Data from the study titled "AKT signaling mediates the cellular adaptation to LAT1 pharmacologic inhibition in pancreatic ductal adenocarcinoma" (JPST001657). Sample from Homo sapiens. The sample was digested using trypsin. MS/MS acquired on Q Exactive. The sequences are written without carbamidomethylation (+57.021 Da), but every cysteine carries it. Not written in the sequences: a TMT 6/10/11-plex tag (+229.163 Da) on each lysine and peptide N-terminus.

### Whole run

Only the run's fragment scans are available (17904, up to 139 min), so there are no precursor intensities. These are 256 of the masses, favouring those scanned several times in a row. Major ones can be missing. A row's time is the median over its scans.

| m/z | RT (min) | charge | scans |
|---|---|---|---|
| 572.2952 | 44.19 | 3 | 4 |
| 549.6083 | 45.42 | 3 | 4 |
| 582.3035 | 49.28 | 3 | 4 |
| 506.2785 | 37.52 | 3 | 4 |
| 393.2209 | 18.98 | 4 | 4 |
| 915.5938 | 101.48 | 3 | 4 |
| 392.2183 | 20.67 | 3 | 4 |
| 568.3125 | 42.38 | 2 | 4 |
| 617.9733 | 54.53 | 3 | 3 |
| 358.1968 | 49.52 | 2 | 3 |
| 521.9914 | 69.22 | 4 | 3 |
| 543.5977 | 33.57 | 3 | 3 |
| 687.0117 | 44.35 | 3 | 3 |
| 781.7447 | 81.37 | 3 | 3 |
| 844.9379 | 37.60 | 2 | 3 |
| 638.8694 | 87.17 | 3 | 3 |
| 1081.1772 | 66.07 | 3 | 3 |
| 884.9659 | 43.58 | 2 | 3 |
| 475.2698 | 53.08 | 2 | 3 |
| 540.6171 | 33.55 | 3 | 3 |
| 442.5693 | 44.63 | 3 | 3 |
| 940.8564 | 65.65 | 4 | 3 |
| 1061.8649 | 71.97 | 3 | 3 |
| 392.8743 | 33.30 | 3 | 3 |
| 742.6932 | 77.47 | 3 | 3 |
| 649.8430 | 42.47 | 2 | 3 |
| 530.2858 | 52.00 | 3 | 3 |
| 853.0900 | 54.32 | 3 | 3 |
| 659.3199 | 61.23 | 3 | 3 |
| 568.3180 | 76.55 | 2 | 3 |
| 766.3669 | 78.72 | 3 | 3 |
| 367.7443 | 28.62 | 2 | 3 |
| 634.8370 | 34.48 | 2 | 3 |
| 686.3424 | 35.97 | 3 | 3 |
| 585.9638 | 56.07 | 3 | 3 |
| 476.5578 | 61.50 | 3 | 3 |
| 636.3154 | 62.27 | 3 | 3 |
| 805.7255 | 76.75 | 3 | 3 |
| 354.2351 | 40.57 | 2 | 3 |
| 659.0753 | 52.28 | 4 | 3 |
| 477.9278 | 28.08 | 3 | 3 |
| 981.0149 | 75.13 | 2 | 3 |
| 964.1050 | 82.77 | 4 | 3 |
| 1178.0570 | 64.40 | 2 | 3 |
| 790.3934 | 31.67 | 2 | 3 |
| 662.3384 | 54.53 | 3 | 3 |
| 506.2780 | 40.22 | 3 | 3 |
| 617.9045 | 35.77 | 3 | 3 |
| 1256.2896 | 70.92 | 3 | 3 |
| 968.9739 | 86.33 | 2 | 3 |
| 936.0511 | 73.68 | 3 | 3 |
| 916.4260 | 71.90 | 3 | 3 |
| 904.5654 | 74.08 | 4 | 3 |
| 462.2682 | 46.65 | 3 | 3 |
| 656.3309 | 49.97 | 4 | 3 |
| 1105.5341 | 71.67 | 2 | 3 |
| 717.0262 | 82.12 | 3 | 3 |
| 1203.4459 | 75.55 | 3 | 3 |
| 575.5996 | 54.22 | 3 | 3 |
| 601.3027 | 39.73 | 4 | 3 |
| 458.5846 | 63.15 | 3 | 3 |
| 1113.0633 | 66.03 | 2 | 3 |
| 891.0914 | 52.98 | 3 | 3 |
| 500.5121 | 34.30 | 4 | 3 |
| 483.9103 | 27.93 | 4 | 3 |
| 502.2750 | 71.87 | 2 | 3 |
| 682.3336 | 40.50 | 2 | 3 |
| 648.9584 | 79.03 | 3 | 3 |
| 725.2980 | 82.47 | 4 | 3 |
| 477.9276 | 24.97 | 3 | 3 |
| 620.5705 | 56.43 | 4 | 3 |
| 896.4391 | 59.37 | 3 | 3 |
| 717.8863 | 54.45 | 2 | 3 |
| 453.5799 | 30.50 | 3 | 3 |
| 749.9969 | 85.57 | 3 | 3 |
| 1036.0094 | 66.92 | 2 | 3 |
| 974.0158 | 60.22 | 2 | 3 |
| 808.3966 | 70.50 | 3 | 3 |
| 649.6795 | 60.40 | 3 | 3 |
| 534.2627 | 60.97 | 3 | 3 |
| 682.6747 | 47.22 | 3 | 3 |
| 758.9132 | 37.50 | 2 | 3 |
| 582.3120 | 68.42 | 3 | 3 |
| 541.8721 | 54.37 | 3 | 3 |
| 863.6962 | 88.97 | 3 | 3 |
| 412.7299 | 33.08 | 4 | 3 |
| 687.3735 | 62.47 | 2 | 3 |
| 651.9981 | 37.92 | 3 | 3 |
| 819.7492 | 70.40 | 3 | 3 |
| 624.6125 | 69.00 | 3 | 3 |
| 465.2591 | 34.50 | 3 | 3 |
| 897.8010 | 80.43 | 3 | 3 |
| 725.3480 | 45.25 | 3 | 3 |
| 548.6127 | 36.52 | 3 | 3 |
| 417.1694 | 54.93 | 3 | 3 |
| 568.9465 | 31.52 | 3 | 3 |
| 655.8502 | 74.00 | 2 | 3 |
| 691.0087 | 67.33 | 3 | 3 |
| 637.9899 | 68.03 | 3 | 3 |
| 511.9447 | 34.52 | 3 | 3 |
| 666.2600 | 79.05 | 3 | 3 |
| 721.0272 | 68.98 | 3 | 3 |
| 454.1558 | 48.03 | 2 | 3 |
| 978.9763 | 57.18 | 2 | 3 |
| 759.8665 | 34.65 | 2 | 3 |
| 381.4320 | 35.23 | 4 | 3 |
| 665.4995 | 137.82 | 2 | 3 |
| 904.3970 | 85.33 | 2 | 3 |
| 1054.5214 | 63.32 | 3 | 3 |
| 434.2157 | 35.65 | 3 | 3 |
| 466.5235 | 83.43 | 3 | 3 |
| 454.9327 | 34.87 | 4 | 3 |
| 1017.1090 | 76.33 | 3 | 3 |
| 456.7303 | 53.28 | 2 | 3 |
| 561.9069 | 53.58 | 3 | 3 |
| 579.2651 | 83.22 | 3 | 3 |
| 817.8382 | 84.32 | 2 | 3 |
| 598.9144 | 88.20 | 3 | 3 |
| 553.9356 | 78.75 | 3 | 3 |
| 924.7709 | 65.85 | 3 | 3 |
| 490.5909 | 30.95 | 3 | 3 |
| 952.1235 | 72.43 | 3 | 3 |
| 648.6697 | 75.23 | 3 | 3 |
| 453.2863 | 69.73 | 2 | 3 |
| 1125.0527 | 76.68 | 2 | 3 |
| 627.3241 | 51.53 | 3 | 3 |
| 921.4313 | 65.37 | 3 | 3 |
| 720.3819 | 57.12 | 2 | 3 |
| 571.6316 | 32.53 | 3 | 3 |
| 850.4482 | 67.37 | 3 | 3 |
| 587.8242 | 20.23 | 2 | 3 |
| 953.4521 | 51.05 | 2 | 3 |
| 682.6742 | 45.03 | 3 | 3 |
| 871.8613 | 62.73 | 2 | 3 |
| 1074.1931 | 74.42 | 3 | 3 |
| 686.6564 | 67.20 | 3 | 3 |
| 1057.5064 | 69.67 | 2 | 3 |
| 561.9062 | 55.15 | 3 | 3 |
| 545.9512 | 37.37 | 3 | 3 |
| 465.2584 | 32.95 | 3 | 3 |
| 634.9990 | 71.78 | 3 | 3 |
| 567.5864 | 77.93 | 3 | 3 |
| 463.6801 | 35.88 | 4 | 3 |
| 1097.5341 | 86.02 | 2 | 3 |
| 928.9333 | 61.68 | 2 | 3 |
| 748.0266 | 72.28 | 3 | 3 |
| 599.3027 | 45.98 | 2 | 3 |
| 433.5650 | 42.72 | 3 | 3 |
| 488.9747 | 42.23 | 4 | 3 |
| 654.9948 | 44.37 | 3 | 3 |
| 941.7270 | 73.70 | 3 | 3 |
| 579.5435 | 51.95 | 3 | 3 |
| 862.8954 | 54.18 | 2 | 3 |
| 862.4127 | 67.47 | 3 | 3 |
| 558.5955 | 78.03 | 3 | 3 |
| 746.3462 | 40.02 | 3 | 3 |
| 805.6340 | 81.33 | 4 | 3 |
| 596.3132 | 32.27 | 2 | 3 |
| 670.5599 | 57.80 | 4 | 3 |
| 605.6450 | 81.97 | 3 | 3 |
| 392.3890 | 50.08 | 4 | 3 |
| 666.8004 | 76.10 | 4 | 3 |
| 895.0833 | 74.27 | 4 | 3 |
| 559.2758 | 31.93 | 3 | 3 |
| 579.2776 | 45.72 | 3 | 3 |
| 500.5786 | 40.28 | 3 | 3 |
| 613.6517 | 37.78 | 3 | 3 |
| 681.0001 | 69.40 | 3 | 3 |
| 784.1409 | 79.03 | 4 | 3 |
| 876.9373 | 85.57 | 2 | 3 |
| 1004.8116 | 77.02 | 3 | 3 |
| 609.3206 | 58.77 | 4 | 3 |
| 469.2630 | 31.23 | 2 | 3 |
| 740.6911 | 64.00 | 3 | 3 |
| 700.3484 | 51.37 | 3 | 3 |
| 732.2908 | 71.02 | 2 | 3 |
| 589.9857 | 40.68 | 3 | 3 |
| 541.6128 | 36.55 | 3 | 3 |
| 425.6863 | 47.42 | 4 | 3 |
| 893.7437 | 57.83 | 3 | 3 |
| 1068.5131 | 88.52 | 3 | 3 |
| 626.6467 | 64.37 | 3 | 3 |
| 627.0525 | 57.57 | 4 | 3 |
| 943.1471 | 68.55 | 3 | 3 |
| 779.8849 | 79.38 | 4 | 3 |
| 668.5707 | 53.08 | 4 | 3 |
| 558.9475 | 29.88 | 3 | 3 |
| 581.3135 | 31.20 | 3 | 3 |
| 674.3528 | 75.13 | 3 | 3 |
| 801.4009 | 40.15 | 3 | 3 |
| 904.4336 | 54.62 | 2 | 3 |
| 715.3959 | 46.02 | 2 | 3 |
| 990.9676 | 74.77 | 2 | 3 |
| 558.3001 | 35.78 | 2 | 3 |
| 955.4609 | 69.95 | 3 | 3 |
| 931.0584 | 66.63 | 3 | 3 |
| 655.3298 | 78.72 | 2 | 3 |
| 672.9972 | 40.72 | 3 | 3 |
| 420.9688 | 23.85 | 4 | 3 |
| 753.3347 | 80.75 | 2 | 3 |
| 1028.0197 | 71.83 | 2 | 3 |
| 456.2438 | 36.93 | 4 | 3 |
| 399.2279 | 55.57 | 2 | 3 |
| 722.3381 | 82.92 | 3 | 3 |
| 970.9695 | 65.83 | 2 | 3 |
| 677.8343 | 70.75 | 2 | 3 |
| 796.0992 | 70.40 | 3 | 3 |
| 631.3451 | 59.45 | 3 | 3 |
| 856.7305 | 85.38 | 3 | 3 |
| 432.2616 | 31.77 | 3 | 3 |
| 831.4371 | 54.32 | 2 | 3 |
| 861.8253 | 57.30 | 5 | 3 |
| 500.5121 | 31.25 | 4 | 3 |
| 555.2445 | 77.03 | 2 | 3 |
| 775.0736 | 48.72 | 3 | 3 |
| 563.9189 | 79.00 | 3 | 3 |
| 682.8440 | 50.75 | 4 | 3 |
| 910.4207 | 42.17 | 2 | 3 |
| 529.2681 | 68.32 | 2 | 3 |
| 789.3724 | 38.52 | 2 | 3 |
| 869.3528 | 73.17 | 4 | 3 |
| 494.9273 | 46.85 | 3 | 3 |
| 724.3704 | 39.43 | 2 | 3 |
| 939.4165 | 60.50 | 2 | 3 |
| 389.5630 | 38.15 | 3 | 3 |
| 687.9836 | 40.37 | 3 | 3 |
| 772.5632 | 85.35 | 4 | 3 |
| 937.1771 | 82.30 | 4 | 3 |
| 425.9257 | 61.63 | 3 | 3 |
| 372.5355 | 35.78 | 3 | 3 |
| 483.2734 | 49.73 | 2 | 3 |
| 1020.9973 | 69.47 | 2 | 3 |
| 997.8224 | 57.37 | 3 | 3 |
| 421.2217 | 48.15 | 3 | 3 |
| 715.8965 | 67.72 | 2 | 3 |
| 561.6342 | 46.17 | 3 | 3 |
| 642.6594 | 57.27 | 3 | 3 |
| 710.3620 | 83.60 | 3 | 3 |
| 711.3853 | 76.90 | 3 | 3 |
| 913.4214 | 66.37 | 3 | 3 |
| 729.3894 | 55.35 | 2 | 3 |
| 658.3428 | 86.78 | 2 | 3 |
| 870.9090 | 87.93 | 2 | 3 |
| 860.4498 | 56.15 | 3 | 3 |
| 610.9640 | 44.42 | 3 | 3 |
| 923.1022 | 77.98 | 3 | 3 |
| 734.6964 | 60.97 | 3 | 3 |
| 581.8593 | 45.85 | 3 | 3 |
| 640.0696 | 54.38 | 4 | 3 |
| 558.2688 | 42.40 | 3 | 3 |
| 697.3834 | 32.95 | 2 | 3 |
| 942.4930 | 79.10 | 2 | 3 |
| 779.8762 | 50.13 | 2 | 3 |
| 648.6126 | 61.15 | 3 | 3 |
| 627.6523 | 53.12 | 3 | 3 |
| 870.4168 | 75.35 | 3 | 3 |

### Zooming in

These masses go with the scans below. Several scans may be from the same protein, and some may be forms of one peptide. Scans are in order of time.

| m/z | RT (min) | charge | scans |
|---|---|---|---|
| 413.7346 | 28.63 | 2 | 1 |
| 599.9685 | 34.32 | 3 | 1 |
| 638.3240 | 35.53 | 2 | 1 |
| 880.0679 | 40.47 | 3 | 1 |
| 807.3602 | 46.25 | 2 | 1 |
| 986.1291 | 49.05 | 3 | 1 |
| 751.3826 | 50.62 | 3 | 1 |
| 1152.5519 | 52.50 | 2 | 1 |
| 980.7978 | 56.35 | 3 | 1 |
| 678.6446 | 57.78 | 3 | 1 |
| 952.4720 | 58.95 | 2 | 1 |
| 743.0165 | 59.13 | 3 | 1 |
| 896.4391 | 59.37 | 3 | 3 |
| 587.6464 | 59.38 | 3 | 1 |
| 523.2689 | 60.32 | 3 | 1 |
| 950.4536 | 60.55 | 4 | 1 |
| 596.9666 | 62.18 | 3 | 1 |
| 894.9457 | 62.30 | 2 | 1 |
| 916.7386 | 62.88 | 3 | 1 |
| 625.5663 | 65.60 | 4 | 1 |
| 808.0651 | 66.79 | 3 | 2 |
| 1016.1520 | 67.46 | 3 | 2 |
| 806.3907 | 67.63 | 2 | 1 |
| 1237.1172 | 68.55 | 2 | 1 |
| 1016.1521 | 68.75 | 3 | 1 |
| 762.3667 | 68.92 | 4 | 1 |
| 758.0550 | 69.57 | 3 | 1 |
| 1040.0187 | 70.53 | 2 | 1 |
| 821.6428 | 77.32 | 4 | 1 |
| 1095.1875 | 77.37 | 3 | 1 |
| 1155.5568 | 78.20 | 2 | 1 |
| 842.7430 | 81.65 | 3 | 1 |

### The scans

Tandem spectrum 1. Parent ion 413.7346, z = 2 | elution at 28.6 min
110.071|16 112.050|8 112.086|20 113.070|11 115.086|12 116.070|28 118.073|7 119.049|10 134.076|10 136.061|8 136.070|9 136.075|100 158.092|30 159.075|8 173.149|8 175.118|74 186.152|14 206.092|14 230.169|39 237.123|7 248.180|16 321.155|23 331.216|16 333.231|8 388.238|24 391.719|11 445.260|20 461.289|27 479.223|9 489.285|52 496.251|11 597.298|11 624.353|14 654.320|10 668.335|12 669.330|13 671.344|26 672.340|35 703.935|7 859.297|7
Ion assignments: no ion series assigned
Putative peptide: no confident match

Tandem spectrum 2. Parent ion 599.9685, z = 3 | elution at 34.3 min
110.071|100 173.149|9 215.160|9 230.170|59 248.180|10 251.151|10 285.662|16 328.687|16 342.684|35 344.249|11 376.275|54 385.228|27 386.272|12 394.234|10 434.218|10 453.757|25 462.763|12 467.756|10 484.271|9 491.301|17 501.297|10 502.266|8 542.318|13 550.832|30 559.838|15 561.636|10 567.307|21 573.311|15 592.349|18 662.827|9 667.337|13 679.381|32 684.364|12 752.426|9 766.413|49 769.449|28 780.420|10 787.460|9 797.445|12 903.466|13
Ion assignments:
376.28 → y1 +K
491.30 → y2 +D
592.35 → y3 +T
679.38 → y4 +S
766.41 → y5 +S
903.47 → y6 +H
386.27 → b1 +R
501.30 → b2 +D
251.15 → b2++
484.27 → b2-NH3
285.66 → b3-H3PO4++
684.36 → b4-H3PO4
342.68 → b4-H3PO4++
797.45 → b5-H3PO4
467.76 → b6-H3PO4++
662.83 → b10-H3PO4++
567.31 → p-H3PO4+++
110.07 → imm(H)
230.17 → whole tag
Putative peptide: RDS[Phospho]NLHSSTDK
Confidence: 0.99
Source protein: MAP7 domain-containing protein 3 (MAP7D3, Q8IWC1)

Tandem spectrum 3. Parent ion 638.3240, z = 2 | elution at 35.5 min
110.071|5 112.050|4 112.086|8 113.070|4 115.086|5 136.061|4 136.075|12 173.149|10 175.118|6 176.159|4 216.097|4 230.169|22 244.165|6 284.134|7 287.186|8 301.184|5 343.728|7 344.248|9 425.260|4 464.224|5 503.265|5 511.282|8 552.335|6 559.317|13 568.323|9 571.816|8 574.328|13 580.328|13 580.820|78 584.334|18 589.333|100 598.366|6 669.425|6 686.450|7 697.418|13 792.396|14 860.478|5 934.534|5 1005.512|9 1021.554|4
Ion assignments:
175.12 → y1 +R
934.53 → b6
464.22 → y4-H3PO4
792.40 → y7-H3PO4
584.33 → b3-NH3
697.42 → b4-NH3
860.48 → b5-NH3
589.33 → p-H3PO4++
112.09 → imm(R-NH3)
136.08 → imm(Y)
230.17 → whole tag
Putative peptide: RSQIYGS[Phospho]R
Confidence: 0.99
Source protein: X-ray repair cross-complementing protein 6 (XRCC6, P12956)

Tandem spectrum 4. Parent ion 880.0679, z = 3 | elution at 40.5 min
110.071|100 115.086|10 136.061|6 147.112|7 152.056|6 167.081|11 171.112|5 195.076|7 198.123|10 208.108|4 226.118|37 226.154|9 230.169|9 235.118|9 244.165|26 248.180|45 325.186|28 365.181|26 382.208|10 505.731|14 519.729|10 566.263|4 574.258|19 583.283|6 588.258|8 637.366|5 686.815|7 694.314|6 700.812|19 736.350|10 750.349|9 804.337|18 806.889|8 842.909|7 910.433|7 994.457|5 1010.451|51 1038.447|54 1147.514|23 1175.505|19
Ion assignments: no ion series assigned
Putative peptide: none found

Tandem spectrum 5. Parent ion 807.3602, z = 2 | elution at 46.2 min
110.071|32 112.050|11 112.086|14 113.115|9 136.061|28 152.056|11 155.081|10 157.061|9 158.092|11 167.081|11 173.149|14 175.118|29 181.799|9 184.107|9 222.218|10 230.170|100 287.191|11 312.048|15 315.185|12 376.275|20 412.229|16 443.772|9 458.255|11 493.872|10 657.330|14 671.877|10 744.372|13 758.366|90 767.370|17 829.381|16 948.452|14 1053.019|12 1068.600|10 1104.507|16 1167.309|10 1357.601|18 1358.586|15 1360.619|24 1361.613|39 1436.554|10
Ion assignments:
175.12 → y1 +R
287.19 → b1 +G
458.26 → b4 +GGG
829.38 → b8
1104.51 → b10 +FQ
158.09 → y1-NH3
412.23 → y4-H3PO4
744.37 → y7-H3PO4
758.37 → p-H3PO4++
112.09 → imm(R-NH3)
230.17 → whole tag
Putative peptide: GGGGGPCGFQPAS[Phospho]R
Confidence: 0.85
Source protein: Transcriptional regulator protein Pur-beta (PURB, Q96QR8)

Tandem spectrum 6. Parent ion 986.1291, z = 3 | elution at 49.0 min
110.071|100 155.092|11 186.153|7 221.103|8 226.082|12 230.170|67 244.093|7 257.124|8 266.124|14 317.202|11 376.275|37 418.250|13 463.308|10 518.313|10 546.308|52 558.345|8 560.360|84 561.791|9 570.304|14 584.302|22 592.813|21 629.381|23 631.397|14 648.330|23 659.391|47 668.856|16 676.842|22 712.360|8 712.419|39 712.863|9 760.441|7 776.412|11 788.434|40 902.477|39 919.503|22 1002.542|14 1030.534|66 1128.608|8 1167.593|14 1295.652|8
Ion assignments:
376.28 → y1 +K
463.31 → y2 +S
560.36 → y3 +P
317.20 → b1 +S
418.25 → b2 +T
546.31 → b3 +Q
659.39 → b4 +I
788.43 → b5 +E
902.48 → b6 +N
1030.53 → b7 +Q
1167.59 → b8 +H
584.30 → b8++
1295.65 → b9 +Q
648.33 → b9++
676.84 → b10++ +G
712.36 → b11++ +A
629.38 → y4-H3PO4
776.41 → y5-H3PO4
518.31 → a3
631.40 → a4
760.44 → a5
1002.54 → a7
226.08 → EN-H2O internal
244.09 → EN internal
257.12 → QGA internal
266.12 → QH internal
110.07 → imm(H)
230.17 → whole tag
712.86 → b11++ 13C
Putative peptide: STQIENQHQGAQDTSDLM[Oxidation]S[Phospho]PSK
Confidence: 0.98
Source protein: Integrator complex subunit 10 (INTS10, Q9NVR2)

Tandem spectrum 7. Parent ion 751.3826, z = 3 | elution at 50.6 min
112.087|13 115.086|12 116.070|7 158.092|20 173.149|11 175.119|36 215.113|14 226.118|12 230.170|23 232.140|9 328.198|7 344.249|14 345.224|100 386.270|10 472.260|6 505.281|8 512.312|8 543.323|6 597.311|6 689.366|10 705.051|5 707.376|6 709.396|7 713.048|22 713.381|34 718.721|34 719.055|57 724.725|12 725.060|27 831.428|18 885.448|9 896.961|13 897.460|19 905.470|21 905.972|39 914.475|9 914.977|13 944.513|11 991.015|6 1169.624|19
Ion assignments:
175.12 → y1 +R
232.14 → y2 +G
345.22 → y3 +L
831.43 → y8
944.51 → y9 +L
1169.62 → y11 +PQ
386.27 → b1 +R
158.09 → y1-NH3
215.11 → y2-NH3
328.20 → y3-NH3
512.31 → b3-H3PO4
905.47 → b15-H3PO4++
718.72 → p-H3PO4+++
226.12 → PQ internal
112.09 → imm(R-NH3)
230.17 → whole tag
719.06 → p-H3PO4+++ 13C
905.97 → b15-H3PO4++ 13C
Putative peptide: RGS[Phospho]STERPQLGSQVDLGR
Confidence: 0.50
Lower-ranked matches: RGSS[Phospho]TERPQLGSQVDLGR (0.25); RGSST[Phospho]ERPQLGSQVDLGR (0.20)
Too few site-determining ions to place the modification firmly.
Source protein: BCL-6 corepressor-like protein 1 (BCORL1, Q5H9F3)

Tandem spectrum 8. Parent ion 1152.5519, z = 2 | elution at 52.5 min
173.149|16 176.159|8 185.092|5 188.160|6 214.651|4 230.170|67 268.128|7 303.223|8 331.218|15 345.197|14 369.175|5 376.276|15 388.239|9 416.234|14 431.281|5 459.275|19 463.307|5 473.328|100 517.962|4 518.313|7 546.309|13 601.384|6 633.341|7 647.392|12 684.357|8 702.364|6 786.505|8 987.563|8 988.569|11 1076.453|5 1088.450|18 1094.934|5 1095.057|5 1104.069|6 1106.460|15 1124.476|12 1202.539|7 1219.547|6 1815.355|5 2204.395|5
Ion assignments:
376.28 → y1 +K
473.33 → y2 +P
601.38 → y3 +Q
987.56 → y7
331.22 → b1 +T
459.28 → b2 +Q
546.31 → b3 +S
633.34 → b4 +S
702.36 → b5-H3PO4
1106.46 → b8-H3PO4
1219.55 → b9-H3PO4
303.22 → a1
431.28 → a2
518.31 → a3
185.09 → PS internal
230.17 → whole tag
Putative peptide: TQSSS[Phospho]CEDLPSTTQPK
Confidence: 0.85
Source protein: Isoform 3 of Peripheral plasma membrane protein CASK (CASK, O14936-3)

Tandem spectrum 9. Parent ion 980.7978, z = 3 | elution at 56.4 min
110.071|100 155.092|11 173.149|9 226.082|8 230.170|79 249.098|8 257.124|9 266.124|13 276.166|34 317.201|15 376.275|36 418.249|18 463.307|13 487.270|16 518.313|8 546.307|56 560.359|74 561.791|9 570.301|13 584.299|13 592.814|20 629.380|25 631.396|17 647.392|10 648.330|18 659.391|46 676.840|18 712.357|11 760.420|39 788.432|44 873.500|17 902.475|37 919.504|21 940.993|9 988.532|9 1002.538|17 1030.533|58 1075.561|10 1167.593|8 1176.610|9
Against scan 6, this peptide measures about 15.99 Da lighter. Shared peaks include that scan's b8, b8++, b9++, b10++, b11++, y1, y2 and y3.
Ion assignments:
376.28 → y1 +K
463.31 → y2 +S
560.36 → y3 +P
317.20 → b1 +S
418.25 → b2 +T
546.31 → b3 +Q
659.39 → b4 +I
788.43 → b5 +E
902.48 → b6 +N
1030.53 → b7 +Q
1167.59 → b8 +H
584.30 → b8++
648.33 → b9++ +Q
676.84 → b10++ +G
712.36 → b11++ +A
629.38 → y4-H3PO4
760.42 → y5-H3PO4
873.50 → y6-H3PO4
988.53 → y7-H3PO4
1075.56 → y8-H3PO4
1176.61 → y9-H3PO4
518.31 → a3
631.40 → a4
1002.54 → a7
257.12 → QGA internal
266.12 → QH internal
110.07 → imm(H)
230.17 → whole tag
Putative peptide: STQIENQHQGAQDTSDLMS[Phospho]PSK
Confidence: 0.99
Source protein: Integrator complex subunit 10 (INTS10, Q9NVR2)

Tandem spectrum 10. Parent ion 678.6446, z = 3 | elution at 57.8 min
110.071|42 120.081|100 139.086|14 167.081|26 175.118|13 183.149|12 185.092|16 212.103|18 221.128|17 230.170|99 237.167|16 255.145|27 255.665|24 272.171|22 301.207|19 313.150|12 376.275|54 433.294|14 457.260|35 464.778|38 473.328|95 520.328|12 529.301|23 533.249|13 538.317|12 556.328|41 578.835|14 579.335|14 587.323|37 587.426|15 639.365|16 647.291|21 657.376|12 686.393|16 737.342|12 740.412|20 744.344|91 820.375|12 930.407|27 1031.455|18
Ion assignments:
175.12 → y1 +R
272.17 → y2 +P
533.25 → y4 +TC
647.29 → y5 +N
744.34 → y6 +P
930.41 → y8 +GE
1031.46 → y9 +T
301.21 → b1 +A
255.15 → y2-NH3
457.26 → b3-H3PO4
556.33 → b4-H3PO4
657.38 → b5-H3PO4
737.34 → b5-H2O
313.15 → PNT internal
120.08 → imm(F)
230.17 → whole tag
Putative peptide: ASS[Phospho]VTTFTGEPNTCPR
Confidence: 0.60
Lower-ranked matches: AS[Phospho]SVTTFTGEPNTCPR (0.35)
Too few site-determining ions to place the modification firmly.
Source protein: Cysteine-rich protein 2 (CRIP2, P52943)

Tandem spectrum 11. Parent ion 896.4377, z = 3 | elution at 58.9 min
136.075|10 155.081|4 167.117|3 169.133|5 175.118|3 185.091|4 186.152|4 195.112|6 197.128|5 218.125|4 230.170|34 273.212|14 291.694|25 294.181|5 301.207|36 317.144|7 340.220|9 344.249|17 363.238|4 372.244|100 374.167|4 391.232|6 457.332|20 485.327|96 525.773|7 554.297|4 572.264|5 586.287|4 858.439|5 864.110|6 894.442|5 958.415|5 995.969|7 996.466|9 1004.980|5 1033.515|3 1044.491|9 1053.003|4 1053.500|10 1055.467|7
Ion assignments:
317.14 → y3 +PSN
374.17 → y4 +G
572.26 → y6 +PT
301.21 → b1 +A
372.24 → b2 +A
485.33 → b3 +I
894.44 → y9-H3PO4
525.77 → y10-H3PO4++
1053.00 → y19-H3PO4++
273.21 → a1
344.25 → a2
457.33 → a3
155.08 → GP internal
167.12 → PP-CO internal
169.13 → PV-CO internal
185.09 → PS internal
195.11 → PP internal
197.13 → PV internal
294.18 → PPV internal
391.23 → PPPV internal
554.30 → PPPVY internal
586.29 → PPVYE internal
136.08 → imm(Y)
230.17 → whole tag
Putative peptide: AAIPPPVYEEQDRPRS[Phospho]PTGPSN
Confidence: 0.85
Source protein: Splicing factor 45 (RBM17, Q96I25)

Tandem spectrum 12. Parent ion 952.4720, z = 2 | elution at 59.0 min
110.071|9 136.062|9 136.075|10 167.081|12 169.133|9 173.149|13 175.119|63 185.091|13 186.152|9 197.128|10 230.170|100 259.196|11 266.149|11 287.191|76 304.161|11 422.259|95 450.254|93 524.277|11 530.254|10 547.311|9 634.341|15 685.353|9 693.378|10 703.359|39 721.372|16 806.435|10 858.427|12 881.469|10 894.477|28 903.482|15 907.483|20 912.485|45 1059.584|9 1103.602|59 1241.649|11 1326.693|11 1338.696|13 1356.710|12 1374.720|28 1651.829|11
Ion assignments:
175.12 → y1 +R
806.44 → y8
907.48 → y9 +T
1103.60 → y11 +PV
287.19 → b1 +G
450.25 → b2 +Y
547.31 → b3 +P
634.34 → b4 +S
1356.71 → y14-H3PO4
703.36 → b5-H3PO4
259.20 → a1
422.26 → a2
903.48 → p-H3PO4++
167.08 → PS-H2O internal
169.13 → PV-CO internal
185.09 → PS internal
197.13 → PV internal
136.08 → imm(Y)
230.17 → whole tag
Putative peptide: GYPSS[Phospho]PVTTASGTTLR
Confidence: 0.85
Lower-ranked matches: GYPS[Phospho]SPVTTASGTTLR (0.10)
Too few site-determining ions to place the modification firmly.
Source protein: Chromodomain-helicase-DNA-binding protein 8 (CHD8, Q9HCK8)

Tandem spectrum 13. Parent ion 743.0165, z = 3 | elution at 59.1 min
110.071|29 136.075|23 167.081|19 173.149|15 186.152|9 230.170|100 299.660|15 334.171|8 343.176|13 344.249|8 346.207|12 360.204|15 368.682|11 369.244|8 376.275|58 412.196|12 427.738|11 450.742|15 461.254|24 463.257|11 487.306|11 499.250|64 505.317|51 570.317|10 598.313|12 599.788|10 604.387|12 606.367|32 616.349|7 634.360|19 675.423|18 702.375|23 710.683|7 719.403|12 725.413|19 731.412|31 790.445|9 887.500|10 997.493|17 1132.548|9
Ion assignments:
376.28 → y1 +K
505.32 → y2 +E
634.36 → y3 +E
731.41 → y4 +P
719.40 → b4
360.20 → b4++
997.49 → b6 +YN[Deamidated]
499.25 → b6++
487.31 → y2-H2O
616.35 → y3-H2O
1132.55 → y8-H3PO4
702.38 → b4-NH3
136.08 → imm(Y)
230.17 → whole tag
Putative peptide: RFGEYN[Deamidated]S[Phospho]NMSPEEK
Confidence: 0.80
Lower-ranked matches: RFGEYNSNMS[Phospho]PEEK selected as M+1 (0.05)
Source protein: Nucleolar protein 14 (NOP14, P78316)

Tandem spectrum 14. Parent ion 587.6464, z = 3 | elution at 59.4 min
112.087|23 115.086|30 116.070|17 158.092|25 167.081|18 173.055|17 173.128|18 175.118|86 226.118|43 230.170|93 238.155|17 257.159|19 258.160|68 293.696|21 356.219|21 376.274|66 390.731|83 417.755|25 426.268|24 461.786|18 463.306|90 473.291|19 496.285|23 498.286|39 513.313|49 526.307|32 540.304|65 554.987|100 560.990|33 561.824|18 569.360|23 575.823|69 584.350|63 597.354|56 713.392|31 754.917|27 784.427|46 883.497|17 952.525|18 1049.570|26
Ion assignments:
175.12 → y1 +R
513.31 → y4 +PQL
257.16 → y4++
584.35 → y5 +A
713.39 → y6 +E
784.43 → y7 +A
883.50 → y8 +V
258.16 → b2++ +ER
356.22 → b4++ +VP
158.09 → y1-NH3
496.29 → y4-NH3
952.53 → y9-H3PO4
1049.57 → y10-H3PO4
498.29 → b2-NH3
597.35 → b3-NH3
390.73 → b5-H3PO4++
540.30 → b8-H3PO4++
575.82 → b9-H3PO4++
554.99 → p-H3PO4+++
226.12 → PQ internal
112.09 → imm(R-NH3)
230.17 → whole tag
Putative peptide: ERVPS[Phospho]VAEAPQLR
Confidence: 0.90

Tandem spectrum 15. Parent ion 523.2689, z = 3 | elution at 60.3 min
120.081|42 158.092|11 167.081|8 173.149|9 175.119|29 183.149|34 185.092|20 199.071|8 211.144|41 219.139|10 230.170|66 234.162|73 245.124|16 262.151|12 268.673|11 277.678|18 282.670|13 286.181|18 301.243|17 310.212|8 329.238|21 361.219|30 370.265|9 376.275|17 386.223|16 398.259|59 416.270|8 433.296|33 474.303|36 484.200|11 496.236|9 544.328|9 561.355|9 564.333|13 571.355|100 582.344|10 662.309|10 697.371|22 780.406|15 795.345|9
Ion assignments:
175.12 → y1 +R
262.15 → y2 +S
361.22 → y3 +V
474.30 → y4 +L
571.36 → y5 +P
286.18 → y5++
329.24 → b1 +V
496.24 → b2 +S[Phospho]
795.35 → b5 +PSD
158.09 → y1-NH3
245.12 → y2-NH3
398.26 → b2-H3PO4
582.34 → b4-H3PO4
662.31 → b4-H2O
697.37 → b5-H3PO4
301.24 → a1
167.08 → PS-H2O internal
183.15 → PL-CO internal
185.09 → PS internal
211.14 → PL internal
310.21 → PLV internal
230.17 → whole tag
Putative peptide: VS[Phospho]PSDTTPLVSR
Confidence: 0.95
Source protein: Chromodomain-helicase-DNA-binding protein 8 (CHD8, Q9HCK8)

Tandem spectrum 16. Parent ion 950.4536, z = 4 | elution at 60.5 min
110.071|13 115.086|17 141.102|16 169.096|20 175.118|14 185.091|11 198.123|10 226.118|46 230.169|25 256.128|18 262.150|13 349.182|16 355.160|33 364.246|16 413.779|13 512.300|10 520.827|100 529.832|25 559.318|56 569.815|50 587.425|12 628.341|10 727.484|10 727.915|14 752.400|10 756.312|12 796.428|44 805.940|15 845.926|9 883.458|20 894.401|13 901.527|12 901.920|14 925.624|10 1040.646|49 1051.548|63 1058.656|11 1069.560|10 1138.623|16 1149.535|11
Ion assignments:
175.12 → y1 +R
262.15 → y2 +S
349.18 → y3 +S
559.32 → y5 +PL
894.40 → y8 +PAS[Phospho]
1149.54 → y11 +PAS
587.43 → b1 +K
512.30 → b5++
1138.62 → b6 +D
569.82 → b6++
628.34 → y6-H3PO4
796.43 → y8-H3PO4
883.46 → y9-H3PO4
1051.55 → y11-H3PO4
727.48 → b3-H3PO4
364.25 → b3-H3PO4++
413.78 → b4-H3PO4++
925.62 → b5-H3PO4
1040.65 → b6-H3PO4
520.83 → b6-H3PO4++
727.92 → b10-H3PO4++
141.10 → PA-CO internal
169.10 → PA internal
185.09 → PS internal
198.12 → PQ-CO internal
226.12 → PQ internal
256.13 → SPA internal
355.16 → PQE internal
230.17 → whole tag
Putative peptide: KAS[Phospho]VVDPSTESSPAPQEGSEQPASPAS[Phospho]PLSSR
Confidence: 0.90
Source protein: TBC1 domain family member 9B (TBC1D9B, Q66K14)

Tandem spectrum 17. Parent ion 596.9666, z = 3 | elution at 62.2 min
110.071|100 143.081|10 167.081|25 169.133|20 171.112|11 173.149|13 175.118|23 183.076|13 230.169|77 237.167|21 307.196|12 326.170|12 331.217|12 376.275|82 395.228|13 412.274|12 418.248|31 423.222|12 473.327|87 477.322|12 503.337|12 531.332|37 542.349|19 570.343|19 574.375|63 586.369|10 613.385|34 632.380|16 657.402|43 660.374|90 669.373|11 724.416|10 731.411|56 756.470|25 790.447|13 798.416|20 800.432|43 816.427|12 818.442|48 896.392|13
Ion assignments:
376.28 → y1 +K
473.33 → y2 +P
237.17 → y2++
331.22 → b1 +T
418.25 → b2 +S
531.33 → b3 +L
660.37 → b4 +E
731.41 → b5 +A
818.44 → b6 +S
542.35 → y3-H3PO4
613.39 → y4-H3PO4
307.20 → y4-H3PO4++
800.43 → b6-H2O
503.34 → a3
632.38 → a4
790.45 → a6
230.17 → whole tag
Putative peptide: TSLEASMEAS[Phospho]PK
Confidence: 0.99
Source protein: MAP7 domain-containing protein 3 (MAP7D3, Q8IWC1)

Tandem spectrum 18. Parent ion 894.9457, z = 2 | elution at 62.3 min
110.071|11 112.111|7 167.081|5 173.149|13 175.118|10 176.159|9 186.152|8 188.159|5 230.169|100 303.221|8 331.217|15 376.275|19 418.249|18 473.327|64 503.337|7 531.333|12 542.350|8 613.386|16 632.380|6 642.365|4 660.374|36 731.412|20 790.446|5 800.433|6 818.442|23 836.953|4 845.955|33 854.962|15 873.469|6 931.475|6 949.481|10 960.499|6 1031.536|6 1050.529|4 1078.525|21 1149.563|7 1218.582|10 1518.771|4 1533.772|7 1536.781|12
Same neutral mass as scan 17, in a different charge state and at about the same time. Shared peaks include scan 17's b1, b2, b3, b4, b5, b6, y1 and y2.
Ion assignments:
376.28 → y1 +K
473.33 → y2 +P
331.22 → b1 +T
418.25 → b2 +S
531.33 → b3 +L
660.37 → b4 +E
731.41 → b5 +A
818.44 → b6 +S
949.48 → b7 +M
1078.53 → b8 +E
1149.56 → b9 +A
542.35 → y3-H3PO4
613.39 → y4-H3PO4
873.47 → y6-H3PO4
960.50 → y7-H3PO4
1031.54 → y8-H3PO4
642.37 → b4-H2O
800.43 → b6-H2O
931.48 → b7-H2O
1218.58 → b10-H3PO4
303.22 → a1
503.34 → a3
632.38 → a4
790.45 → a6
1050.53 → a8
845.96 → p-H3PO4++
230.17 → whole tag
Putative peptide: TSLEASMEAS[Phospho]PK
Confidence: 0.99
Source protein: MAP7 domain-containing protein 3 (MAP7D3, Q8IWC1)

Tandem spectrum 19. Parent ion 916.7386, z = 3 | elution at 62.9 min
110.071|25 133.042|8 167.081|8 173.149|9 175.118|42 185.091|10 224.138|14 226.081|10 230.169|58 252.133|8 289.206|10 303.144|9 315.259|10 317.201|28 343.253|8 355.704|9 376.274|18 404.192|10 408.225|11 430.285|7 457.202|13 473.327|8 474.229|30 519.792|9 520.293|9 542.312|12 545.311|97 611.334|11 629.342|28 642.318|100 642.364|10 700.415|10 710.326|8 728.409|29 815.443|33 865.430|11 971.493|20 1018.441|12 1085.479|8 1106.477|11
Ion assignments:
175.12 → y1 +R
474.23 → y4 +PSD
642.32 → y6 +PA
1018.44 → y10
317.20 → b1 +S
542.31 → b4 +PGA
629.34 → b5 +S
728.41 → b6 +V
815.44 → b7 +S
457.20 → y4-NH3
611.33 → b5-H2O
971.49 → b9-H3PO4
289.21 → a1
700.42 → a6
167.08 → PS-H2O internal
185.09 → PS internal
133.04 → imm(C(cam))
230.17 → whole tag
Putative peptide: SPGASVSS[Phospho]SLTSLCSSSSDPAPSDR
Confidence: 0.25
Lower-ranked matches: SPGASVSSS[Phospho]LTSLCSSSSDPAPSDR (0.25); SPGASVSSSLTSLCS[Phospho]SSSDPAPSDR (0.20); SPGASVSSSLTS[Phospho]LCSSSSDPAPSDR (0.10)
Too few site-determining ions to place the modification firmly.
Source protein: NHS-like protein 3 (NHSL3, Q9P206), if the peptide is right

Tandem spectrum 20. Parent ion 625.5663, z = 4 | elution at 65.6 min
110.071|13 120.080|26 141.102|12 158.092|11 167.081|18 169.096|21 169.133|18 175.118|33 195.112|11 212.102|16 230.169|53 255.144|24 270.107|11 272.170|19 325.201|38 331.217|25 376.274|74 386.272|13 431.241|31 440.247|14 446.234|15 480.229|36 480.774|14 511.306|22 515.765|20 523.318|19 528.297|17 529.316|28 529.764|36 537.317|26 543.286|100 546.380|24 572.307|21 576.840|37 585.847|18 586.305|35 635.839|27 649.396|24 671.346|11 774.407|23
Ion assignments:
175.12 → y1 +R
272.17 → y2 +P
446.23 → y4 +SS
543.29 → y5 +P
671.35 → y6 +Q
386.27 → b1 +R
480.23 → b6++
529.76 → b7++ +V
586.31 → b8++ +I
635.84 → b9++ +V
158.09 → y1-NH3
255.14 → y2-NH3
649.40 → b4-H3PO4
325.20 → b4-H3PO4++
431.24 → b6-H3PO4++
480.77 → b7-H3PO4++
537.32 → b8-H3PO4++
195.11 → PP internal
230.17 → whole tag
Putative peptide: RPPS[Phospho]PDVIVLSDNEQPSSPR
Confidence: 0.99
Source protein: Transcriptional repressor p66-alpha (GATAD2A, Q86YP4)

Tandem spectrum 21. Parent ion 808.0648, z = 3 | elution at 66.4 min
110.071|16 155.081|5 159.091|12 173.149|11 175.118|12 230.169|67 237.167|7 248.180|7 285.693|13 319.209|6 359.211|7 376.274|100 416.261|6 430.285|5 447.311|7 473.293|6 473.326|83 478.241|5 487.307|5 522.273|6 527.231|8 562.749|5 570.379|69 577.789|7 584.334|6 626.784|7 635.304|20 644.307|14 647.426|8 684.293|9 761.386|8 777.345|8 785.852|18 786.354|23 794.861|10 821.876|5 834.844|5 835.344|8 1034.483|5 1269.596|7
Ion assignments:
376.27 → y1 +K
473.33 → y2 +P
237.17 → y2++
570.38 → y3 +P
285.69 → y3++
359.21 → b1 +E
527.23 → b7++
562.75 → b8++ +A
626.78 → b9++ +Q
684.29 → b10++ +D
834.84 → b12++ +WD
584.33 → b3-H3PO4
478.24 → b7-H3PO4++
577.79 → b9-H3PO4++
1269.60 → b10-H3PO4
635.30 → b10-H3PO4++
785.85 → b12-H3PO4++
159.09 → imm(W)
230.17 → whole tag
786.35 → b12-H3PO4++ 13C
835.34 → b12++ 13C
Putative peptide: ERS[Phospho]GGEQAQDWDALPPK
Confidence: 0.99
Source protein: Ribosomal RNA small subunit methyltransferase NEP1 (EMG1, Q92979)

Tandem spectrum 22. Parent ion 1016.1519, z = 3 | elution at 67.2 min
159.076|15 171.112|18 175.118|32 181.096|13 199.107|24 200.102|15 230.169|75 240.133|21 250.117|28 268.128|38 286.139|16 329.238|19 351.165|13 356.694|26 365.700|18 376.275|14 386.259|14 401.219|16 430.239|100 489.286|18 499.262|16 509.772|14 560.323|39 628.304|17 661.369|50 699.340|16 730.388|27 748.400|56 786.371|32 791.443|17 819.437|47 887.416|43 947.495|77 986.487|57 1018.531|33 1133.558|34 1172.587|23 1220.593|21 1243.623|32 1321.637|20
Ion assignments:
175.12 → y1 +R
430.24 → y4 +PAS
489.29 → b3 +GTT
560.32 → b4 +A
661.37 → b5 +T
748.40 → b6 +S
819.44 → b7 +A
947.50 → b8 +Q
1018.53 → b9 +A
499.26 → y5-H3PO4
628.30 → y6-H3PO4
699.34 → y7-H3PO4
786.37 → y8-H3PO4
887.42 → y9-H3PO4
986.49 → y10-H3PO4
1172.59 → y12-H3PO4
1243.62 → y13-H3PO4
730.39 → b6-H2O
791.44 → a7
159.08 → SA internal
171.11 → VA internal
181.10 → TP-H2O internal
199.11 → TP internal
200.10 → AQ internal
268.13 → STP-H2O internal
286.14 → STP internal
230.17 → whole tag
Putative peptide: GTTATSAQANSTPTSVASVVTSAES[Phospho]PASR selected as M+1
Confidence: 0.99
Source protein: Transcriptional repressor p66-alpha (GATAD2A, Q86YP4)

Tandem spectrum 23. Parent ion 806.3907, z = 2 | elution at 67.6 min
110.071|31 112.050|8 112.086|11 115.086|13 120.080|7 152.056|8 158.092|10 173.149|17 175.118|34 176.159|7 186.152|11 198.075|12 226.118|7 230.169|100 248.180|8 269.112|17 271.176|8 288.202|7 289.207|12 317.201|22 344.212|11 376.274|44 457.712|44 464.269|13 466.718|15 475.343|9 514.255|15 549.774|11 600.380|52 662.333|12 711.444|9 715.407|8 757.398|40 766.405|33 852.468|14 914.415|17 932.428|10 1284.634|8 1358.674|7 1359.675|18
Ion assignments:
175.12 → y1 +R
288.20 → y2 +L
600.38 → y5 +LAQ
715.41 → y6 +D
852.47 → y7 +H
317.20 → b1 +S
464.27 → b2 +F
158.09 → y1-NH3
271.18 → y2-NH3
662.33 → b4-H3PO4
914.42 → b6-H3PO4
457.71 → b6-H3PO4++
514.26 → b7-H3PO4++
549.77 → b8-H3PO4++
289.21 → a1
757.40 → p-H3PO4++
110.07 → imm(H)
112.09 → imm(R-NH3)
120.08 → imm(F)
230.17 → whole tag
Putative peptide: SFS[Phospho]EHDLAQLR
Confidence: 0.99
Source protein: Protein spire homolog 2 (SPIRE2, Q8WWL2)

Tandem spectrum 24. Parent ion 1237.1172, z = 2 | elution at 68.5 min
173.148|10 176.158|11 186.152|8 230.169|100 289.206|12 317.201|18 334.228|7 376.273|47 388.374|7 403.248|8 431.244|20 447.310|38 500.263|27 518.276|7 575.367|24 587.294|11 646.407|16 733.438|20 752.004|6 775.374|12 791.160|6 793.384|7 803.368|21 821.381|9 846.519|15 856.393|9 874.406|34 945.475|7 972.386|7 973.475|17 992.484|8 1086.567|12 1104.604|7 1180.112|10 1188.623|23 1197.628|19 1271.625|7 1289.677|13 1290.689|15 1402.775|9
Ion assignments:
376.27 → y1 +K
447.31 → y2 +A
575.37 → y3 +Q
646.41 → y4 +A
733.44 → y5 +S
846.52 → y6 +L
1104.60 → y8 +EE
1289.68 → y10 +GQ
1402.78 → y11 +L
317.20 → b1 +S
431.24 → b2 +N
518.28 → b3 +S
972.39 → b7
500.26 → b3-H2O
587.29 → b4-H3PO4
803.37 → b6-H3PO4
874.41 → b7-H3PO4
973.48 → b8-H3PO4
1086.57 → b9-H3PO4
1271.63 → b11-H3PO4
289.21 → a1
403.25 → a2
230.17 → whole tag
1290.69 → y10 13C
Putative peptide: SNSS[Phospho]SEAVLGQEELSAQAK
Confidence: 0.60
Lower-ranked matches: SNSSS[Phospho]EAVLGQEELSAQAK (0.30); SNS[Phospho]SSEAVLGQEELSAQAK (0.10)
Too few site-determining ions to place the modification firmly.
Source protein: Rab11 family-interacting protein 5 (RAB11FIP5, Q9BXF6)

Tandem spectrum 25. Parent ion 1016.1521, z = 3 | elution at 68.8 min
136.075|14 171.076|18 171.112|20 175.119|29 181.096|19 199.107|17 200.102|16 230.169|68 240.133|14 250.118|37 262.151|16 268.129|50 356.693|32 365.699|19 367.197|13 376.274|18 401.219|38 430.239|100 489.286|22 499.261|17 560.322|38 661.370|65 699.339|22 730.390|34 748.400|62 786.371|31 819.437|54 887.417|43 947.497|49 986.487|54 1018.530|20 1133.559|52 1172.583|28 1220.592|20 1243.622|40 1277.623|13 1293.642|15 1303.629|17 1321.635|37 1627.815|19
Ion assignments:
175.12 → y1 +R
262.15 → y2 +S
430.24 → y4 +PA
489.29 → b3 +GTT
560.32 → b4 +A
661.37 → b5 +T
748.40 → b6 +S
819.44 → b7 +A
947.50 → b8 +Q
1018.53 → b9 +A
1133.56 → b10 +N[Deamidated]
1220.59 → b11 +S
1321.64 → b12 +T
499.26 → y5-H2O
699.34 → y7-H2O
786.37 → y8-H2O
887.42 → y9-H3PO4
986.49 → y10-H3PO4
1172.58 → y12-H3PO4
1243.62 → y13-H3PO4
1627.82 → y17-H3PO4
730.39 → b6-H2O
1303.63 → b12-H2O
1293.64 → a12
171.11 → VA internal
181.10 → TP-H2O internal
199.11 → TP internal
200.10 → AQ internal
230.17 → whole tag
Putative peptide: GTTATSAQAN[Deamidated]STPTSVASVVT[Phospho]SAESPASR
Confidence: 0.50
Lower-ranked matches: GTTATSAQANSTPTSVASVVTSAES[Phospho]PASR selected as M+1 (0.40)
Source protein: Transcriptional repressor p66-alpha (GATAD2A, Q86YP4)

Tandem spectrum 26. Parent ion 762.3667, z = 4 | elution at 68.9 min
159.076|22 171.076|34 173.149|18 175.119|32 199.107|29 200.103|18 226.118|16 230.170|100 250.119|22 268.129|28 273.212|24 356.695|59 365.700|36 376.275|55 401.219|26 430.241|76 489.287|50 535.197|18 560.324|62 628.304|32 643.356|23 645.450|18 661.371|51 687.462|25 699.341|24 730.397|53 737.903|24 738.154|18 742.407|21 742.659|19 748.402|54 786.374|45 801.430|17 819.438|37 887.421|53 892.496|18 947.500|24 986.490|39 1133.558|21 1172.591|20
Ion assignments:
175.12 → y1 +R
430.24 → y4 +PAS
489.29 → b3 +GTT
560.32 → b4 +A
661.37 → b5 +T
748.40 → b6 +S
819.44 → b7 +A
947.50 → b8 +Q
628.30 → y6-H3PO4
699.34 → y7-H3PO4
786.37 → y8-H3PO4
887.42 → y9-H3PO4
986.49 → y10-H3PO4
1172.59 → y12-H3PO4
643.36 → b5-H2O
730.40 → b6-H2O
801.43 → b7-H2O
159.08 → SA internal
199.11 → TP internal
200.10 → AQ internal
230.17 → whole tag
Putative peptide: GTTATSAQANSTPTSVASVVTSAES[Phospho]PASR selected as M+1
Confidence: 0.99
Source protein: Transcriptional repressor p66-alpha (GATAD2A, Q86YP4)

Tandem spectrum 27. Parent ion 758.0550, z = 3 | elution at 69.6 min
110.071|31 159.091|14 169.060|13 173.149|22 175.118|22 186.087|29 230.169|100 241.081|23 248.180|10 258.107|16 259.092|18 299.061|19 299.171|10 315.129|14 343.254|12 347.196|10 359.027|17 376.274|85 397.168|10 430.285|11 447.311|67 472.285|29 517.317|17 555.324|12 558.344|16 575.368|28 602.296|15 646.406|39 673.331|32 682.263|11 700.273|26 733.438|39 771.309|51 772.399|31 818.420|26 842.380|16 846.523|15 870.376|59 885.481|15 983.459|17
Ion assignments:
376.27 → y1 +K
447.31 → y2 +A
575.37 → y3 +Q
646.41 → y4 +A
733.44 → y5 +S
846.52 → y6 +L
397.17 → b1 +S[Phospho]
700.27 → b4 +SSE
771.31 → b5 +A
870.38 → b6 +V
983.46 → b7 +L
430.29 → y2-NH3
558.34 → y3-NH3
602.30 → b4-H3PO4
682.26 → b4-H2O
673.33 → b5-H3PO4
772.40 → b6-H3PO4
885.48 → b7-H3PO4
842.38 → a6
186.09 → GQ internal
241.08 → EE-H2O internal
258.11 → QE internal
259.09 → EE internal
299.17 → LGQ internal
315.13 → GQE internal
230.17 → whole tag
Putative peptide: S[Phospho]SSEAVLGQEELSAQAK
Confidence: 0.55
Lower-ranked matches: SS[Phospho]SEAVLGQEELSAQAK (0.35); SSS[Phospho]EAVLGQEELSAQAK (0.05)
Too few site-determining ions to place the modification firmly.
Source protein: Rab11 family-interacting protein 5 (RAB11FIP5, Q9BXF6)

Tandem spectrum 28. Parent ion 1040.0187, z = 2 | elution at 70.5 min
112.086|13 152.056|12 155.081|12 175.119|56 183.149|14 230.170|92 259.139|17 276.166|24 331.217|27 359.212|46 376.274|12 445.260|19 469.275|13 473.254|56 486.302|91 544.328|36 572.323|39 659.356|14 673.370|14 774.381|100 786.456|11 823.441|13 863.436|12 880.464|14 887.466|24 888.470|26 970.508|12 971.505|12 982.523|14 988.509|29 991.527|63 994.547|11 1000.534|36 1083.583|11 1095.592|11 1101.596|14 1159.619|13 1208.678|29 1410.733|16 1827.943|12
Ion assignments:
175.12 → y1 +R
276.17 → y2 +T
486.30 → y4 +PI
359.21 → b1 +E
473.25 → b2 +N
572.32 → b3 +V
659.36 → b4 +S
774.38 → b5 +D
887.47 → b6 +L
988.51 → b7 +T
1101.60 → b8 +L
259.14 → y2-NH3
469.28 → y4-NH3
823.44 → y8-H3PO4
880.46 → y9-H3PO4
970.51 → b7-H2O
1083.58 → b8-H2O
331.22 → a1
445.26 → a2
544.33 → a3
155.08 → GP internal
112.09 → imm(R-NH3)
230.17 → whole tag
888.47 → b6 13C
971.51 → b7-H2O 13C
Putative peptide: ENVSDLTLGPGNS[Phospho]PITR
Confidence: 0.99
Source protein: AMMECR1-like protein (AMMECR1L, Q6DCA0)

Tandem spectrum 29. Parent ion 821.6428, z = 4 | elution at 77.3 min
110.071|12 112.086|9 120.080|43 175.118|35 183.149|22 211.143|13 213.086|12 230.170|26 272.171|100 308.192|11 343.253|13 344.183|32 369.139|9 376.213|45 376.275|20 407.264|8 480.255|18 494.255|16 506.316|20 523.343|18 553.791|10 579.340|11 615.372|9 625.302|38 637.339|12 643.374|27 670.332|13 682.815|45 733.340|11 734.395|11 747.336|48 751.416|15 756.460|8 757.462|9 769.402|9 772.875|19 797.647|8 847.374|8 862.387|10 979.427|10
Ion assignments:
175.12 → y1 +R
272.17 → y2 +P
751.42 → y6
376.21 → y6++
344.18 → b4++
494.26 → b7++ +VSN
625.30 → b9++ +FD
682.82 → b10++ +D
747.34 → b11++ +E
979.43 → b15++
637.34 → y5-NH3
734.40 → y6-NH3
579.34 → y10-H3PO4++
670.33 → b4-NH3
769.40 → b5-NH3
862.39 → b13-H2O++
183.15 → PI-CO internal
211.14 → PI internal
480.26 → PPRE internal
112.09 → imm(R-NH3)
120.08 → imm(F)
230.17 → whole tag
Putative peptide: GREDVSNFDDEFTSEAPILT[Phospho]PPREPR
Confidence: 0.90
Source protein: Serine/threonine-protein kinase N2 (PKN2, Q16513)

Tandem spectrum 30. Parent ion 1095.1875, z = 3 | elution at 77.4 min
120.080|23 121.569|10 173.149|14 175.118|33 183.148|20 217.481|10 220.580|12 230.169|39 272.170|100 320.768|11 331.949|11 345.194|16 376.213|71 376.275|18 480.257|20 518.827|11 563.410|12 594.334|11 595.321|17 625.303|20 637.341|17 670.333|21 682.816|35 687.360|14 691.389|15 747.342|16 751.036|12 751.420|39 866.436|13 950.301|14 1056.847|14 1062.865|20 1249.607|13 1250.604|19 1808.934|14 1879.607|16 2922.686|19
The same neutral mass as scan 29, at another charge and at about the same time. The peaks in common include scan 29's b9++, b10++, b11++, y1, y2, y6 and y6++.
Ion assignments:
175.12 → y1 +R
272.17 → y2 +P
751.42 → y6
376.21 → y6++
687.36 → b4
1249.61 → b9
625.30 → b9++
682.82 → b10++ +D
747.34 → b11++ +E
637.34 → y5-NH3
670.33 → b4-NH3
480.26 → PPRE internal
120.08 → imm(F)
230.17 → whole tag
1250.60 → b9 13C
Putative peptide: GREDVSNFDDEFTSEAPILT[Phospho]PPREPR
Confidence: 0.80
Lower-ranked matches: GREDVSNFDDEFTS[Phospho]EAPILTPPREPR (0.05)
Too few site-determining ions to place the modification firmly.
Source protein: Serine/threonine-protein kinase N2 (PKN2, Q16513)

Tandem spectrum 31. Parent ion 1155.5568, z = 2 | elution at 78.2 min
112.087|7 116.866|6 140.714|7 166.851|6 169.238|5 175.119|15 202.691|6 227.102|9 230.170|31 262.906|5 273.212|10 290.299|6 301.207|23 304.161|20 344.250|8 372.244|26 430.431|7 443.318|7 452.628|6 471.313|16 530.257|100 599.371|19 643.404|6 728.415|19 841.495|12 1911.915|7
Ion assignments:
175.12 → y1 +R
304.16 → y2 +E
530.26 → y4 +PE
301.21 → b1 +A
372.24 → b2 +A
471.31 → b3 +V
599.37 → b4 +Q
728.42 → b5 +E
841.50 → b6 +L
1911.92 → y18-H3PO4
273.21 → a1
344.25 → a2
443.32 → a3
227.10 → PE internal
112.09 → imm(R-NH3)
230.17 → whole tag
Putative peptide: AAVQELSS[Phospho]SILAGEDPEER
Confidence: 0.40
Lower-ranked matches: AAVQELSSS[Phospho]ILAGEDPEER (0.30); AAVQELS[Phospho]SSILAGEDPEER (0.30)
Too few site-determining ions to place the modification firmly.
Source protein: Presenilin-1 (PSEN1, P49768)

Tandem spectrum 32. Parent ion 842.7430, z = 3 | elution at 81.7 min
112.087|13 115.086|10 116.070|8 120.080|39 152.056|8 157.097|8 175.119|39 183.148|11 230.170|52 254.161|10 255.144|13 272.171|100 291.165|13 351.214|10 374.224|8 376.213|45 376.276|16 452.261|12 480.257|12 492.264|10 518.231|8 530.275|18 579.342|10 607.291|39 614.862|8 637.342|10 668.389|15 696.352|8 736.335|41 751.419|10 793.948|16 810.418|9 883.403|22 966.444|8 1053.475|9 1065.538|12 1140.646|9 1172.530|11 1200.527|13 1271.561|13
Against scan 29, the neutral mass is about 757.33 Da lighter. The peaks in common include that scan's y1, y2, y6 and y6++.
Ion assignments:
175.12 → y1 +R
272.17 → y2 +P
751.42 → y6
376.21 → y6++
492.26 → b2 +FD
607.29 → b3 +D
736.34 → b4 +E
883.40 → b5 +F
1200.53 → b8 +TSE
1271.56 → b9 +A
254.16 → y2-H2O
255.14 → y2-NH3
637.34 → y5-NH3
579.34 → y10-H3PO4++
614.86 → y11-H3PO4++
966.44 → b6-H2O
1053.48 → b7-H2O
1172.53 → a8
351.21 → PPR internal
480.26 → PPRE internal
112.09 → imm(R-NH3)
120.08 → imm(F)
230.17 → whole tag
Putative peptide: FDDEFTSEAPILT[Phospho]PPREPR
Confidence: 0.99
Source protein: Serine/threonine-protein kinase N2 (PKN2, Q16513)

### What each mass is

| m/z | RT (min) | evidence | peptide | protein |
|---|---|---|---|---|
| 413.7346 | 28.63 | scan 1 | not assigned | - |
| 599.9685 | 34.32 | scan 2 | RDS[Phospho]NLHSSTDK | MAP7D3 |
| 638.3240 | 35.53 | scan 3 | RSQIYGS[Phospho]R | XRCC6 |
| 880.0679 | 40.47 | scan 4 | not assigned | - |
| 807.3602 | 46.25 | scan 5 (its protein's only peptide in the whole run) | GGGGGPCGFQPAS[Phospho]R | PURB (rests on one peptide) |
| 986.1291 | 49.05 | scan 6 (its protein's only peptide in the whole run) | STQIENQHQGAQDTSDLM[Oxidation]S[Phospho]PSK | INTS10 (rests on one peptide) |
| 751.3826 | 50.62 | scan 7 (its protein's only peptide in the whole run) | RGS[Phospho]STERPQLGSQVDLGR (site uncertain) | BCORL1 (rests on one peptide) |
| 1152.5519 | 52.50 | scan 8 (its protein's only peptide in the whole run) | TQSSS[Phospho]CEDLPSTTQPK | CASK (rests on one peptide) |
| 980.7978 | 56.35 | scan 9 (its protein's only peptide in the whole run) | STQIENQHQGAQDTSDLMS[Phospho]PSK | INTS10 (rests on one peptide) |
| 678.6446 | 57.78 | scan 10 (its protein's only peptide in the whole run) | ASS[Phospho]VTTFTGEPNTCPR (site uncertain) | CRIP2 (rests on one peptide) |
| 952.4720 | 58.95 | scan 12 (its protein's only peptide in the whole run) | GYPSS[Phospho]PVTTASGTTLR (site uncertain) | CHD8 (rests on one peptide) |
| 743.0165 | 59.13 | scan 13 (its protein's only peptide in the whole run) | RFGEYN[Deamidated]S[Phospho]NMSPEEK (modification uncertain) | NOP14 (rests on one peptide) |
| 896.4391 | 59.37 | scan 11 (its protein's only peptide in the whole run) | AAIPPPVYEEQDRPRS[Phospho]PTGPSN | RBM17 (rests on one peptide) |
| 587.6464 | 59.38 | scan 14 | ERVPS[Phospho]VAEAPQLR | - |
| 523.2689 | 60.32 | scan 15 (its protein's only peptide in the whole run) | VS[Phospho]PSDTTPLVSR | CHD8 (rests on one peptide) |
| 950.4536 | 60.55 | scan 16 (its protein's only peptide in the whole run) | KAS[Phospho]VVDPSTESSPAPQEGSEQPASPAS[Phospho]PLSSR | TBC1D9B (rests on one peptide) |
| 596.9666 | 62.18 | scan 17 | TSLEASMEAS[Phospho]PK | MAP7D3 |
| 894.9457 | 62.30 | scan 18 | TSLEASMEAS[Phospho]PK | MAP7D3 |
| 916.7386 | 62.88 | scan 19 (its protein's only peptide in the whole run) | SPGASVSS[Phospho]SLTSLCSSSSDPAPSDR (only a guess) | NHSL3, if the peptide is right (rests on one peptide) |
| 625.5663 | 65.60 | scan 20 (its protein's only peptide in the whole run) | RPPS[Phospho]PDVIVLSDNEQPSSPR | GATAD2A (rests on one peptide) |
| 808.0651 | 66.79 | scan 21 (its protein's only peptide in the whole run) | ERS[Phospho]GGEQAQDWDALPPK | EMG1 (rests on one peptide) |
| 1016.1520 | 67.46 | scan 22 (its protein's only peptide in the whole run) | GTTATSAQANSTPTSVASVVTSAES[Phospho]PASR selected as M+1 | GATAD2A (rests on one peptide) |
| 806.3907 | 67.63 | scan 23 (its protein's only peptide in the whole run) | SFS[Phospho]EHDLAQLR | SPIRE2 (rests on one peptide) |
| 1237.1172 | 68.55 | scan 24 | SNSS[Phospho]SEAVLGQEELSAQAK (site uncertain) | RAB11FIP5 |
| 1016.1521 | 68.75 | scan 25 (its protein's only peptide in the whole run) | GTTATSAQAN[Deamidated]STPTSVASVVT[Phospho]SAESPASR (modification uncertain) | GATAD2A (rests on one peptide) |
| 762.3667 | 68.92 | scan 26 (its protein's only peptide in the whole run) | GTTATSAQANSTPTSVASVVTSAES[Phospho]PASR selected as M+1 | GATAD2A (rests on one peptide) |
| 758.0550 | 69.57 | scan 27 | S[Phospho]SSEAVLGQEELSAQAK (site uncertain) | RAB11FIP5 |
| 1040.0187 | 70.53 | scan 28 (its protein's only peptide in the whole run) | ENVSDLTLGPGNS[Phospho]PITR | AMMECR1L (rests on one peptide) |
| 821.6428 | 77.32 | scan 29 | GREDVSNFDDEFTSEAPILT[Phospho]PPREPR | PKN2 |
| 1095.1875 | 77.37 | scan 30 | GREDVSNFDDEFTSEAPILT[Phospho]PPREPR (site uncertain) | PKN2 |
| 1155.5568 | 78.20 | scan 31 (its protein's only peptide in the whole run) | AAVQELSS[Phospho]SILAGEDPEER (site uncertain) | PSEN1 (rests on one peptide) |
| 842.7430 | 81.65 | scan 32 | FDDEFTSEAPILT[Phospho]PPREPR | PKN2 |

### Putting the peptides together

- Scans 2, 17 and 18: 2 peptides of MAP7 domain-containing protein 3 (MAP7D3, Q8IWC1). These scans cover residues 227-237 and 452-463 of its 876 residues.
- Scans 12 and 15: 2 peptides of Chromodomain-helicase-DNA-binding protein 8 (CHD8, Q9HCK8). These scans cover residues 2045-2056 and 2515-2530 of its 2581 residues.
- Scans 20, 22, 25 and 26: 2 peptides of Transcriptional repressor p66-alpha (GATAD2A, Q86YP4). These scans cover residues 97-116 and 316-344 of its 633 residues.
- Scans 24 and 27: 2 peptides of Rab11 family-interacting protein 5 (RAB11FIP5, Q9BXF6). These scans cover residues 393-411 of its 653 residues.
- Scans 29, 30 and 32: 2 peptides of Serine/threonine-protein kinase N2 (PKN2, Q16513). These scans cover residues 939-964 of its 984 residues.